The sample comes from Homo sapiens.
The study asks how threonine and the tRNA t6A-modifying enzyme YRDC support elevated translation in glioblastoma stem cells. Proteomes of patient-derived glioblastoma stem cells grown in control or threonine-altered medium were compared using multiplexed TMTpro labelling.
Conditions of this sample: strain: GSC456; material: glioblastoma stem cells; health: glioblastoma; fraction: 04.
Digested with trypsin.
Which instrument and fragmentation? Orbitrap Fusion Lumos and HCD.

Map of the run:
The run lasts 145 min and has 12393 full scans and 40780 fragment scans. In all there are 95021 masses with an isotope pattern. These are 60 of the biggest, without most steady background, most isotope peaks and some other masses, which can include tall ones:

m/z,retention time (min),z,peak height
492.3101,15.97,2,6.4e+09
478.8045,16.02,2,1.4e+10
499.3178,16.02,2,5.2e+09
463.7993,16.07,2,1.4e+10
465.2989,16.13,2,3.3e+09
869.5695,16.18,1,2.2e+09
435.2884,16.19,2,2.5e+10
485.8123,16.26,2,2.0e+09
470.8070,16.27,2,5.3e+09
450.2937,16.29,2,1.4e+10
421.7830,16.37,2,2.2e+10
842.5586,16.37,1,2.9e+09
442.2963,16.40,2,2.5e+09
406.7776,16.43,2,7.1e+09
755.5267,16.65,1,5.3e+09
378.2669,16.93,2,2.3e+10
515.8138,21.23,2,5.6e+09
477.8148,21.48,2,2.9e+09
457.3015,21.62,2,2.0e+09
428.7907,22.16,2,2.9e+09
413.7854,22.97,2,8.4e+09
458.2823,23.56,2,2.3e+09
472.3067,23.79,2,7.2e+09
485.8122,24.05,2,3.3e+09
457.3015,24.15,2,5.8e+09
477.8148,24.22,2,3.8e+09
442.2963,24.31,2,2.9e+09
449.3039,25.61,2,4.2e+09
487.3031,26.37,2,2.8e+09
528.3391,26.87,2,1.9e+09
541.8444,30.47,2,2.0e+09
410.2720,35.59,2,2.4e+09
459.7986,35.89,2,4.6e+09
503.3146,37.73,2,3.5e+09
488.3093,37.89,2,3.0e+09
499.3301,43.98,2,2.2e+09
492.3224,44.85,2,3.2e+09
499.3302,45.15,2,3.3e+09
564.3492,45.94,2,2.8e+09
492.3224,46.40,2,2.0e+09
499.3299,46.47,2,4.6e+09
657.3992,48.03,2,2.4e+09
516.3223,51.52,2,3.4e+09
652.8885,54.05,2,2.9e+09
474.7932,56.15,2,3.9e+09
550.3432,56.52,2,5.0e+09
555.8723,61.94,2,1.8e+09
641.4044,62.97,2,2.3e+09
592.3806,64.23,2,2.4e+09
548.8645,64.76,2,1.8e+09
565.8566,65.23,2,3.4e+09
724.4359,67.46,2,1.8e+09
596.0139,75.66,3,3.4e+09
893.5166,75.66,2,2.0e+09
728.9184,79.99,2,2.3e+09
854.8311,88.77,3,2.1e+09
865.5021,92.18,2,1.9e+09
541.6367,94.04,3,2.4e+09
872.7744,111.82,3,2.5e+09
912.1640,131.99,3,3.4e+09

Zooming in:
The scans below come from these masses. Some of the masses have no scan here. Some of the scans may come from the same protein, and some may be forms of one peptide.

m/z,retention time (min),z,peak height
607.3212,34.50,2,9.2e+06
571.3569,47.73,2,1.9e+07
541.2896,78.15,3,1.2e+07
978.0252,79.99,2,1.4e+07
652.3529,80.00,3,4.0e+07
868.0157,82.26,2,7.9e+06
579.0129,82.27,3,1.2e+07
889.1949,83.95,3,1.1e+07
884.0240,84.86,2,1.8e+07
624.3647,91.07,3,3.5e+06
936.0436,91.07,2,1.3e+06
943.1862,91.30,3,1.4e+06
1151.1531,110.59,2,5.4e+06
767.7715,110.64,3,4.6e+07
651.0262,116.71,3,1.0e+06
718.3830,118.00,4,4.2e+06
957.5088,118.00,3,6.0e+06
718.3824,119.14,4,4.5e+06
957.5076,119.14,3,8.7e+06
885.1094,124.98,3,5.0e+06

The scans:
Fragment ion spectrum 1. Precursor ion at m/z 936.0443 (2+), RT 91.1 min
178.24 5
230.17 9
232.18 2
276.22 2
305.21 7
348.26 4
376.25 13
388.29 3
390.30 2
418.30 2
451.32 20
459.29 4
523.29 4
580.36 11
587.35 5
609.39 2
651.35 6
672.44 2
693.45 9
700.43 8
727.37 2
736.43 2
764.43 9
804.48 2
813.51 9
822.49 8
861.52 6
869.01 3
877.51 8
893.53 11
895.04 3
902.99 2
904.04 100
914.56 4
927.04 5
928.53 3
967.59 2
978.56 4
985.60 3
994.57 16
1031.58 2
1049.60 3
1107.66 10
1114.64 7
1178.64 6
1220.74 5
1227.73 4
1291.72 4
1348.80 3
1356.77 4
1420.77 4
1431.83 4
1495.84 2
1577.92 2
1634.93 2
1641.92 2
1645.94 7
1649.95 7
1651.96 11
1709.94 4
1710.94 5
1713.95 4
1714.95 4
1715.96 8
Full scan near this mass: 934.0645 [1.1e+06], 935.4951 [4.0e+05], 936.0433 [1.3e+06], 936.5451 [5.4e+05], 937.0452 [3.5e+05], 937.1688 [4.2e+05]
Sequence: [TMTpro]-AM[Oxidation]QLLTAEIEK[TMTpro] (very high)
Source protein: KH domain-containing, RNA-binding, signal transduction-associated protein 1 (KHDRBS1, Q07666)
Fragment annotation:
451.32  y1+
580.36  y2+
693.45  y3+
822.49  y4+
893.53  y5+
994.57  y6+
1107.66  y7+
1220.74  y8+
1348.80  y9+
1495.84  y10+
376.25  b1+
523.29  b2+
651.35  b3+
764.43  b4+
877.51  b5+
978.56  b6+
1049.60  b7+
1178.64  b8+
1291.72  b9+
1420.77  b10+
804.48  y4-H2O+
1431.83  y10-CH4SO+
459.29  b2-CH4SO+
587.35  b3-CH4SO+
700.43  b4-CH4SO+
813.51  b5-CH4SO+
914.56  b6-CH4SO+
985.60  b7-CH4SO+
1031.58  b7-H2O+
1114.64  b8-CH4SO+
1227.73  b9-CH4SO+
1356.77  b10-CH4SO+
348.26  a1+
736.43  a4+
904.04  precursor-CH4SO++
927.04  precursor-H2O++
305.21  whole tag

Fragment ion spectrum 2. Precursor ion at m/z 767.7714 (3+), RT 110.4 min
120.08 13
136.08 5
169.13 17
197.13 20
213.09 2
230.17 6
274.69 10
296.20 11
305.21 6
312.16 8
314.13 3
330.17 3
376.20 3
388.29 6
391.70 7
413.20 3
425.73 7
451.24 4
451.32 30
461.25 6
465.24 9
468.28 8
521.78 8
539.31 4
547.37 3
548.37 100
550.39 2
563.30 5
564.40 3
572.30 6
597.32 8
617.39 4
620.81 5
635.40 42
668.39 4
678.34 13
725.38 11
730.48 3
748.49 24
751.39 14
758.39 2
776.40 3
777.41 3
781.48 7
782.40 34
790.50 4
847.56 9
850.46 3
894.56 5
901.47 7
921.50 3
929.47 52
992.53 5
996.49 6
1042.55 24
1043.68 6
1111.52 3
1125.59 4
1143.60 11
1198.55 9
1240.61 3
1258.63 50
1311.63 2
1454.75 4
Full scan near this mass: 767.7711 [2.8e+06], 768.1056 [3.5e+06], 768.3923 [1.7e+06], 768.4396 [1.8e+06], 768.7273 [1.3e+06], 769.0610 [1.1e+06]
Sequence: [TMTpro]-YEQGFITDPVVLSPK[TMTpro] (very high)
Source protein: Inosine-5'-monophosphate dehydrogenase 2 (IMPDH2, P12268)
Fragment annotation:
451.32  y1+
548.37  y2+
274.69  y2++
635.40  y3+
748.49  y4+
847.56  y5+
1043.68  y7+
468.28  b1+
597.32  b2+
725.38  b3+
782.40  b4+
929.47  b5+
1042.55  b6+
1143.60  b7+
1258.63  b8+
1454.75  b10+
617.39  y3-H2O+
730.48  y4-H2O+
1125.59  b7-H2O+
1240.61  b8-H2O+
901.47  a5+
169.13  PV-CO internal
197.13  PV internal
213.09  DP internal
296.20  PVV internal
312.16  DPV internal
314.13  TDP internal
330.17  ITD internal
413.20  TDPV internal
120.08  imm(F)
136.08  imm(Y)
305.21  whole tag

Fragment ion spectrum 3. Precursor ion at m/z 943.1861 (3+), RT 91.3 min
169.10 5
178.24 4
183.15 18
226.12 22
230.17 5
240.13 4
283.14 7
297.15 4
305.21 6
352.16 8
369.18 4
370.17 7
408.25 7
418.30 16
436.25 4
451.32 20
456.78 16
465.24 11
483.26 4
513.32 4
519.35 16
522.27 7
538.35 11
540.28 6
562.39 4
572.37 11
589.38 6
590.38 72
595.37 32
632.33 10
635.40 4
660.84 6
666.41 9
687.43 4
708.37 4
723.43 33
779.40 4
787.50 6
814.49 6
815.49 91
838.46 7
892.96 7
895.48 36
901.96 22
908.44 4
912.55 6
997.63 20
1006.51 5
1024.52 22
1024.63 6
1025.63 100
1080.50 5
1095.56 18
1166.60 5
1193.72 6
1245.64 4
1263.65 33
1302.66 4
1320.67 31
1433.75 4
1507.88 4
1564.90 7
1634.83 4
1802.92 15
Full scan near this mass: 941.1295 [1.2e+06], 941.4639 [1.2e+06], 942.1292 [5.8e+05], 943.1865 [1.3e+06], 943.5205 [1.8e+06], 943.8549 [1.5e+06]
Sequence: [TMTpro]-LTAPQPIPAGGSLGPAAEGDGAGSK[TMTpro] (very high)
Source protein: snRNA-activating protein complex subunit 2 (SNAPC2, Q13487)
Fragment annotation:
451.32  y1+
538.35  y2+
595.37  y3+
666.41  y4+
723.43  y5+
838.46  y6+
895.48  y7+
1024.52  y8+
1095.56  y9+
1166.60  y10+
1263.65  y11+
632.33  y11++
1320.67  y12+
660.84  y12++
1433.75  y13+
1634.83  y16+
1802.92  y18+
901.96  y18++
418.30  b1+
519.35  b2+
590.38  b3+
687.43  b4+
815.49  b5+
912.55  b6+
1025.63  b7+
1193.72  b9+
1507.88  b13+
1564.90  b14+
1006.51  y8-H2O+
1245.64  y11-H2O+
1302.66  y12-H2O+
708.37  y13-H2O++
892.96  y18-H2O++
572.37  b3-H2O+
562.39  a3+
787.50  a5+
997.63  a7+
169.10  AP internal
226.12  PQ internal
240.13  PAA internal
283.14  PAGG internal
297.15  APQ internal
369.18  PAAE internal
370.17  PAGGS internal
436.25  PQPI internal
483.26  PAGGSL internal
305.21  whole tag

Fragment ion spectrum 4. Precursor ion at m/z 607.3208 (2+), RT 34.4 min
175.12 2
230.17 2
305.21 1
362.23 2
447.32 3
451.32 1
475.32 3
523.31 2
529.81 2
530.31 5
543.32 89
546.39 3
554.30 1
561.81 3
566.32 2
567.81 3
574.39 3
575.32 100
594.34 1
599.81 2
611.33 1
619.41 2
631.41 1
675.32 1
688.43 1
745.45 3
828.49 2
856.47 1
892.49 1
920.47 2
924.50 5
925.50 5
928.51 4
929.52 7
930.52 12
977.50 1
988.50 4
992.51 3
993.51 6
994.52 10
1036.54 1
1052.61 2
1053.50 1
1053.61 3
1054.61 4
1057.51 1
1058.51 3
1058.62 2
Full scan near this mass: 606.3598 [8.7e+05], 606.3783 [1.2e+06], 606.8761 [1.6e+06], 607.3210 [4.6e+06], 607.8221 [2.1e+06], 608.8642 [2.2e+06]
Sequence: [TMTpro]-GIVGGGM[Oxidation]M[Oxidation]R (high)
Source protein: Ras GTPase-activating protein-binding protein 2 (G3BP2, Q9UN86)
Fragment annotation:
175.12  y1+
362.23  b1+
475.32  b2+
574.39  b3+
631.41  b4+
688.43  b5+
745.45  b6+
892.49  b7+
675.32  y7-CH4SO+
828.49  b7-CH4SO+
447.32  a2+
546.39  a3+
575.32  precursor-CH4SO++
305.21  whole tag

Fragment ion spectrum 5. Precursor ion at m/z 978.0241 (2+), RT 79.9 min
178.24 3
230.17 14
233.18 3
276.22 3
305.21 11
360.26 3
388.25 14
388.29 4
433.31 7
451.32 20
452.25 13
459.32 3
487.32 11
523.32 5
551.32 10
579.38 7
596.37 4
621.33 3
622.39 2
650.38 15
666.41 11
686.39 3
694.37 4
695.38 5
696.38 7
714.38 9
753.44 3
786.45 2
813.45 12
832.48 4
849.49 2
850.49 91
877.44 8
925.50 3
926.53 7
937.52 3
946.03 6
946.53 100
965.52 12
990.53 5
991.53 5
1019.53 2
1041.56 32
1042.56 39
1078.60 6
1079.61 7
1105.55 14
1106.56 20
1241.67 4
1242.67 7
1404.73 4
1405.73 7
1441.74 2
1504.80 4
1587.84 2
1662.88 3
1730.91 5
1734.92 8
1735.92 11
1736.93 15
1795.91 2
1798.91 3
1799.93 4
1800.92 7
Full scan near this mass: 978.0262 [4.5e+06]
Sequence: [TMTpro]-M[Oxidation]VYYLDPSSQK[TMTpro] (very high)
Source protein: N-alpha-acetyltransferase 15, NatA auxiliary subunit (NAA15, Q9BXJ9)
Fragment annotation:
451.32  y1+
579.38  y2+
666.41  y3+
753.44  y4+
850.49  y5+
965.52  y6+
1078.60  y7+
1241.67  y8+
621.33  y8++
1404.73  y9+
452.25  b1+
551.32  b2+
714.38  b3+
877.44  b4+
990.53  b5+
1105.55  b6+
433.31  y1-H2O+
832.48  y5-H2O+
487.32  b2-CH4SO+
650.38  b3-CH4SO+
696.38  b3-H2O+
813.45  b4-CH4SO+
926.53  b5-CH4SO+
1041.56  b6-CH4SO+
523.32  a2+
686.39  a3+
946.03  precursor-CH4SO++
305.21  whole tag
991.53  b5+ 13C
1042.56  b6-CH4SO+ 13C
1079.61  y7+ 13C
1405.73  y9+ 13C

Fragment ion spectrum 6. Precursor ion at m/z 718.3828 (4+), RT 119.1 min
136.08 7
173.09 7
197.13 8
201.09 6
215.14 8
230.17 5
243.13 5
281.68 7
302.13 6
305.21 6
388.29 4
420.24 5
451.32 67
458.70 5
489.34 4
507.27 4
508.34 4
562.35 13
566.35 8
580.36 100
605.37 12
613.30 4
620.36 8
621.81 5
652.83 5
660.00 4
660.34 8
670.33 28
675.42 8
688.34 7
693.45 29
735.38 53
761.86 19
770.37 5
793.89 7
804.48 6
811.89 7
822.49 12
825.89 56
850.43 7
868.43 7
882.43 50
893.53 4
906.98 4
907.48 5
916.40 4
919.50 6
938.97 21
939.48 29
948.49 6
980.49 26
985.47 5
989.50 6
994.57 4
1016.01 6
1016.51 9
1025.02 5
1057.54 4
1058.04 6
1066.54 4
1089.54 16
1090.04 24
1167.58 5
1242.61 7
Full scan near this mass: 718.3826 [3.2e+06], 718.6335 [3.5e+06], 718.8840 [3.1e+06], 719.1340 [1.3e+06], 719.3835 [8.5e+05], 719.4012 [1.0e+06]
Compared with scan 1, this peptide measures about 999.43 Da heavier. Shared peaks include that scan's y1+, y2+, y3+, y4+, y5+ and y6+.
Sequence: [TMTpro]-DSLDPSFTHAM[Oxidation]QLLTAEIEK[TMTpro] (very high)
Source protein: KH domain-containing, RNA-binding, signal transduction-associated protein 1 (KHDRBS1, Q07666)
Fragment annotation:
451.32  y1+
580.36  y2+
693.45  y3+
822.49  y4+
893.53  y5+
994.57  y6+
420.24  b1+
507.27  b2+
620.36  b3+
735.38  b4+
1066.54  b7+
1167.58  b8+
652.83  b9++
688.34  b10++
761.86  b11++
825.89  b12++
882.43  b13++
938.97  b14++
989.50  b15++
1025.02  b16++
1089.54  b17++
562.35  y2-H2O+
281.68  y2-H2O++
804.48  y4-H2O+
980.49  b15-H2O++
1016.01  b16-H2O++
1016.51  b16-NH3++
173.09  TA internal
197.13  LT-H2O internal
201.09  AE internal
215.14  LT internal
243.13  EI internal
302.13  TAE internal
305.21  whole tag
939.48  b14++ 13C
1090.04  b17++ 13C

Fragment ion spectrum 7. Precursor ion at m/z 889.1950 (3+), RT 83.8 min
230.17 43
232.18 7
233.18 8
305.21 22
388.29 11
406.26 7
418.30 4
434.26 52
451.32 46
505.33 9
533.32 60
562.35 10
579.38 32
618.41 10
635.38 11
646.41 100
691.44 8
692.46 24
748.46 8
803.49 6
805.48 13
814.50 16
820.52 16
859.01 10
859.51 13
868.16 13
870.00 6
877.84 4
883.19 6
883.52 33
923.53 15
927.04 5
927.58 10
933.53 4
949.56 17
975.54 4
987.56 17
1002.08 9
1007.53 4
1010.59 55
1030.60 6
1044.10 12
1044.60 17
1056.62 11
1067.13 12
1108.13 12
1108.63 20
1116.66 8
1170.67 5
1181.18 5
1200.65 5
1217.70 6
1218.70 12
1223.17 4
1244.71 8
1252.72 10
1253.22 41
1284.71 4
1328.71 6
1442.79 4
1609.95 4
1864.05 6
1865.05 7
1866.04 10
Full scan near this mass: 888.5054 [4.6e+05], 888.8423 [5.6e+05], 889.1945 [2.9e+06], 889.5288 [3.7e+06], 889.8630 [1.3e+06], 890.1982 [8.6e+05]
Sequence: [TMTpro]-EVLPALENNK[TMTpro]EQIQK[TMTpro] (very high)
Source protein: Prefoldin subunit 2 (PFDN2, Q9UHV9)
Fragment annotation:
451.32  y1+
579.38  y2+
692.46  y3+
820.52  y4+
949.56  y5+
691.44  y6++
748.46  y7++
1609.95  y8+
805.48  y8++
870.00  y9++
1010.59  y12++
1067.13  y13++
1116.66  y14++
434.26  b1+
533.32  b2+
646.41  b3+
814.50  b5+
927.58  b6+
1056.62  b7+
1170.67  b8+
1284.71  b9+
859.01  b10++
923.53  b11++
987.56  b12++
1044.10  b13++
1108.13  b14++
562.35  y2-NH3+
803.49  y4-NH3+
1002.08  y12-NH3++
406.26  a1+
505.33  a2+
618.41  a3+
883.19  precursor-H2O+++
883.52  precursor-NH3+++
305.21  whole tag
859.51  b10++ 13C
1044.60  b13++ 13C
1108.63  b14++ 13C

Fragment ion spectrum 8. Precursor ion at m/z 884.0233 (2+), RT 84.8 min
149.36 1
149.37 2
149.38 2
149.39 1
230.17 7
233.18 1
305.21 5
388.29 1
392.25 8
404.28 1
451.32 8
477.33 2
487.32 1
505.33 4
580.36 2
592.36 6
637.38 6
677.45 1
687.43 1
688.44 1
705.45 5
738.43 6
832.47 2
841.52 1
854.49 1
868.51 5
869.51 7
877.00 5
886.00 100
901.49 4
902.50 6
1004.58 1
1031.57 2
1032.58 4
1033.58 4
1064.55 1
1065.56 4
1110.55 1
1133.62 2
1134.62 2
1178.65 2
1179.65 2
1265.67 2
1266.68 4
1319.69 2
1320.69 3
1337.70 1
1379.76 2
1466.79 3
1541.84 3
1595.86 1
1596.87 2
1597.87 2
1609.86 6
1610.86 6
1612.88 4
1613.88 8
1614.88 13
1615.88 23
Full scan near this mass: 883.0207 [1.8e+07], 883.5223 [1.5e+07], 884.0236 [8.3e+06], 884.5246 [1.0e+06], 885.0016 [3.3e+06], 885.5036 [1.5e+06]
Sequence: unassigned
A peptide near this m/z would explain some peaks: [TMTpro]-SISLYYTGEK[TMTpro] (2+), giving y1+ 451.32, b2+ 505.33, y2+ 580.36, b3+ 592.36, y3+ 637.38, b4+ 705.45, y4+ 738.43, b5+ 868.51, y5+ 901.49, b6+ 1031.57, y6+ 1064.55

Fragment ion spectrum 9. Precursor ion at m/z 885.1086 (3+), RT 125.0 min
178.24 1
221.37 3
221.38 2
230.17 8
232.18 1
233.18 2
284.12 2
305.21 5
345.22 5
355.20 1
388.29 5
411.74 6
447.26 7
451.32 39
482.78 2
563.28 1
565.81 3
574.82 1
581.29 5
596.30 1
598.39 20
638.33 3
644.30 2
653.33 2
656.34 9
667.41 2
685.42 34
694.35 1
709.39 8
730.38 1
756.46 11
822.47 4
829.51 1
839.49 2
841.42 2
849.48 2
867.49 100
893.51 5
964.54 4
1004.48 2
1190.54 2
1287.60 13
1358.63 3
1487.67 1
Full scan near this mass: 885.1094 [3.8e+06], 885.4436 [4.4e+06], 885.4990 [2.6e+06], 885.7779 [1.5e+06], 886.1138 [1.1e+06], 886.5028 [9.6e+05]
Sequence: [TMTpro]-M[Oxidation]GSLLAATTEAPGEYFFSDGIR (very high)
Source protein: Inosine-5'-monophosphate dehydrogenase 2 (IMPDH2, P12268)
Fragment annotation:
345.22  y3+
694.35  y6+
841.42  y7+
1004.48  y8+
1190.54  y10+
1287.60  y11+
644.30  y11++
1358.63  y12+
1487.67  y13+
596.30  b3+
709.39  b4+
822.47  b5+
893.51  b6+
964.54  b7+
829.51  b6-CH4SO+
305.21  whole tag

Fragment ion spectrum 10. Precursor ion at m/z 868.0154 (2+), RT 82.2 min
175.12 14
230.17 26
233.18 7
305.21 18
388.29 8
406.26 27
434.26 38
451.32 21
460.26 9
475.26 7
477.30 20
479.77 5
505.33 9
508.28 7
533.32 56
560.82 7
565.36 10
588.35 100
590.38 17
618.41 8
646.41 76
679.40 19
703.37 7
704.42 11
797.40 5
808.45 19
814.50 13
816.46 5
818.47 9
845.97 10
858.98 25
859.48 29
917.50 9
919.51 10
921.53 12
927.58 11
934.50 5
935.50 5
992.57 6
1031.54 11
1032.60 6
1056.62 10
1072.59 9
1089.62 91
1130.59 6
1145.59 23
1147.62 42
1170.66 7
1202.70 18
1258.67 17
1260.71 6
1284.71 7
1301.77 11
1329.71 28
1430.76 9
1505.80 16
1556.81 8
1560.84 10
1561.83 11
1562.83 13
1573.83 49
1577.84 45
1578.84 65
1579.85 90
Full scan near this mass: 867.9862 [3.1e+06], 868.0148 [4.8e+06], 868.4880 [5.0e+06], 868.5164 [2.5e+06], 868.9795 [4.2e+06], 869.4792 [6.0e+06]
Relative to scan 7, this peptide measures about 930.55 Da lighter. Recurring here: that scan's b2+, b3+, b5+, b6+, b7+, b8+, b9+ and y1+. Shifted by that mass: that scan's y8+ to 679.40 (y3+ here).
Sequence: [TMTpro]-EVLPALENNK[TMTpro] (very high)
Source protein: Prefoldin subunit 2 (PFDN2, Q9UHV9)
Fragment annotation:
451.32  y1+
565.36  y2+
679.40  y3+
808.45  y4+
921.53  y5+
992.57  y6+
1089.62  y7+
1202.70  y8+
1301.77  y9+
434.26  b1+
533.32  b2+
646.41  b3+
814.50  b5+
927.58  b6+
1056.62  b7+
1170.66  b8+
1284.71  b9+
1072.59  y7-NH3+
406.26  a1+
505.33  a2+
618.41  a3+
305.21  whole tag

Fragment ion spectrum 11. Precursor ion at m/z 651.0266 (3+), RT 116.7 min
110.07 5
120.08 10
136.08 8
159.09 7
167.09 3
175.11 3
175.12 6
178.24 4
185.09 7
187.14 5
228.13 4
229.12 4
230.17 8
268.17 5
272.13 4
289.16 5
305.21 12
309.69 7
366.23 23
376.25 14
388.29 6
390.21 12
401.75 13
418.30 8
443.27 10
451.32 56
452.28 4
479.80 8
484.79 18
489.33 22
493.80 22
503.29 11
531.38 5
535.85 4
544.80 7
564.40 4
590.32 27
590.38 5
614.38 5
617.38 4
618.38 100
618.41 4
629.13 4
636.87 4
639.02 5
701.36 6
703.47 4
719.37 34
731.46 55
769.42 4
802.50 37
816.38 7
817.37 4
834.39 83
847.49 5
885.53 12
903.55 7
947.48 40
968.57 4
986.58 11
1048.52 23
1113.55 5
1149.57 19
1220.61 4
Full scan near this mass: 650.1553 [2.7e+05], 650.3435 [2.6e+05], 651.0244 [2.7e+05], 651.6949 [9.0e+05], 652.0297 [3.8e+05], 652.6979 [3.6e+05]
Sequence: [TMTpro]-AIELATTLDESLTNR (very high)
Source protein: N-alpha-acetyltransferase 15, NatA auxiliary subunit (NAA15, Q9BXJ9)
Fragment annotation:
175.12  y1+
289.16  y2+
390.21  y3+
503.29  y4+
590.32  y5+
719.37  y6+
834.39  y7+
947.48  y8+
1048.52  y9+
1149.57  y10+
1220.61  y11+
376.25  b1+
489.33  b2+
618.38  b3+
731.46  b4+
802.50  b5+
903.55  b6+
272.13  y2-NH3+
701.36  y6-H2O+
816.38  y7-H2O+
817.37  y7-NH3+
885.53  b6-H2O+
986.58  b7-H2O+
590.38  a3+
703.47  a4+
229.12  LD internal
305.21  whole tag

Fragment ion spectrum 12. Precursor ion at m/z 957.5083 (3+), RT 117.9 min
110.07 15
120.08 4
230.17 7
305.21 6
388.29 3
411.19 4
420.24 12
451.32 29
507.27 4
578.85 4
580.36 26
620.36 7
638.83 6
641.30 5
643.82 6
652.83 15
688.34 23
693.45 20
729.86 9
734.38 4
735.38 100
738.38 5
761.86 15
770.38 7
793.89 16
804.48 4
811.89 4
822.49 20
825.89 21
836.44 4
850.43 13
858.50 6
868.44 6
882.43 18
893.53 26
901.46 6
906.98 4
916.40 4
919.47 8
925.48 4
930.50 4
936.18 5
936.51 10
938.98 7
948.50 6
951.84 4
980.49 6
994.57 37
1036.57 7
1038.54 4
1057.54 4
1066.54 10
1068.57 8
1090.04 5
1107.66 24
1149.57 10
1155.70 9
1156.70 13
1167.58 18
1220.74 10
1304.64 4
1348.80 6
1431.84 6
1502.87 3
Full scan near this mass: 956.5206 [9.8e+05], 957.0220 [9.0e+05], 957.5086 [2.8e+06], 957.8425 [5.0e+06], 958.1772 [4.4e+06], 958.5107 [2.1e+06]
Same neutral mass as scan 6, at another charge. Recurring here: scan 6's b13++, b14++, y1+, y2+, y3+, y4+, y5+ and y6+.
Sequence: [TMTpro]-DSLDPSFTHAM[Oxidation]QLLTAEIEK[TMTpro] (very high)
Source protein: KH domain-containing, RNA-binding, signal transduction-associated protein 1 (KHDRBS1, Q07666)
Fragment annotation:
451.32  y1+
580.36  y2+
693.45  y3+
822.49  y4+
893.53  y5+
994.57  y6+
1107.66  y7+
1220.74  y8+
1348.80  y9+
1068.57  y16++
420.24  b1+
507.27  b2+
620.36  b3+
735.38  b4+
919.47  b6+
1066.54  b7+
1167.58  b8+
1304.64  b9+
652.83  b9++
688.34  b10++
761.86  b11++
825.89  b12++
882.43  b13++
938.98  b14++
804.48  y4-H2O+
1431.84  y10-CH4SO+
1502.87  y11-CH4SO+
1036.57  y16-CH4SO++
901.46  b6-H2O+
1149.57  b8-H2O+
643.82  b9-H2O++
980.49  b15-H2O++
1038.54  a7+
936.18  precursor-CH4SO+++
951.84  precursor-NH3+++
641.30  PSFTHA internal
110.07  imm(H)
120.08  imm(F)
305.21  whole tag
936.51  precursor-CH4SO+++ 13C

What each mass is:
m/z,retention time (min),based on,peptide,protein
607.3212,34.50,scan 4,[TMTpro]-GIVGGGM[Oxidation]M[Oxidation]R,G3BP2
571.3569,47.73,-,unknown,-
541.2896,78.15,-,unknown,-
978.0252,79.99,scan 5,[TMTpro]-M[Oxidation]VYYLDPSSQK[TMTpro],NAA15
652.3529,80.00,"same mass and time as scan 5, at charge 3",[TMTpro]-M[Oxidation]VYYLDPSSQK[TMTpro],NAA15
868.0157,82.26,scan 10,[TMTpro]-EVLPALENNK[TMTpro],PFDN2
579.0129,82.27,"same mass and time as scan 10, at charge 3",[TMTpro]-EVLPALENNK[TMTpro],PFDN2
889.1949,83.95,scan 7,[TMTpro]-EVLPALENNK[TMTpro]EQIQK[TMTpro],PFDN2
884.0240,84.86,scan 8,unknown,-
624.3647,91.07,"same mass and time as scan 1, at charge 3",[TMTpro]-AM[Oxidation]QLLTAEIEK[TMTpro],KHDRBS1
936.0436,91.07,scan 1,[TMTpro]-AM[Oxidation]QLLTAEIEK[TMTpro],KHDRBS1
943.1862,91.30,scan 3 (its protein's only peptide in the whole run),[TMTpro]-LTAPQPIPAGGSLGPAAEGDGAGSK[TMTpro],SNAPC2 (rests on one peptide)
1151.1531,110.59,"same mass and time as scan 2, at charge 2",[TMTpro]-YEQGFITDPVVLSPK[TMTpro],IMPDH2
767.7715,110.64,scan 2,[TMTpro]-YEQGFITDPVVLSPK[TMTpro],IMPDH2
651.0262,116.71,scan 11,[TMTpro]-AIELATTLDESLTNR,NAA15
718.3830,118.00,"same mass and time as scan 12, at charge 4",[TMTpro]-DSLDPSFTHAM[Oxidation]QLLTAEIEK[TMTpro],KHDRBS1
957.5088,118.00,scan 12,[TMTpro]-DSLDPSFTHAM[Oxidation]QLLTAEIEK[TMTpro],KHDRBS1
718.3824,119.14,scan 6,[TMTpro]-DSLDPSFTHAM[Oxidation]QLLTAEIEK[TMTpro],KHDRBS1
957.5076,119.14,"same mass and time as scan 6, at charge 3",[TMTpro]-DSLDPSFTHAM[Oxidation]QLLTAEIEK[TMTpro],KHDRBS1
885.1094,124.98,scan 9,[TMTpro]-M[Oxidation]GSLLAATTEAPGEYFFSDGIR,IMPDH2

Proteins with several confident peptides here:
- Scans 1, 6 and 12: 2 peptides of KH domain-containing, RNA-binding, signal transduction-associated protein 1 (KHDRBS1, Q07666). These scans cover residues 112-131 of its 443 residues.
- Scans 2 and 9: 2 peptides of Inosine-5'-monophosphate dehydrogenase 2 (IMPDH2, P12268). These scans cover residues 110-124 and 386-407 of its 514 residues.
- Scans 5 and 11: 2 peptides of N-alpha-acetyltransferase 15, NatA auxiliary subunit (NAA15, Q9BXJ9). These scans cover residues 771-781 and 783-797 of its 866 residues.
- Scans 7 and 10: 2 peptides of Prefoldin subunit 2 (PFDN2, Q9UHV9). These scans cover residues 85-99 of its 154 residues.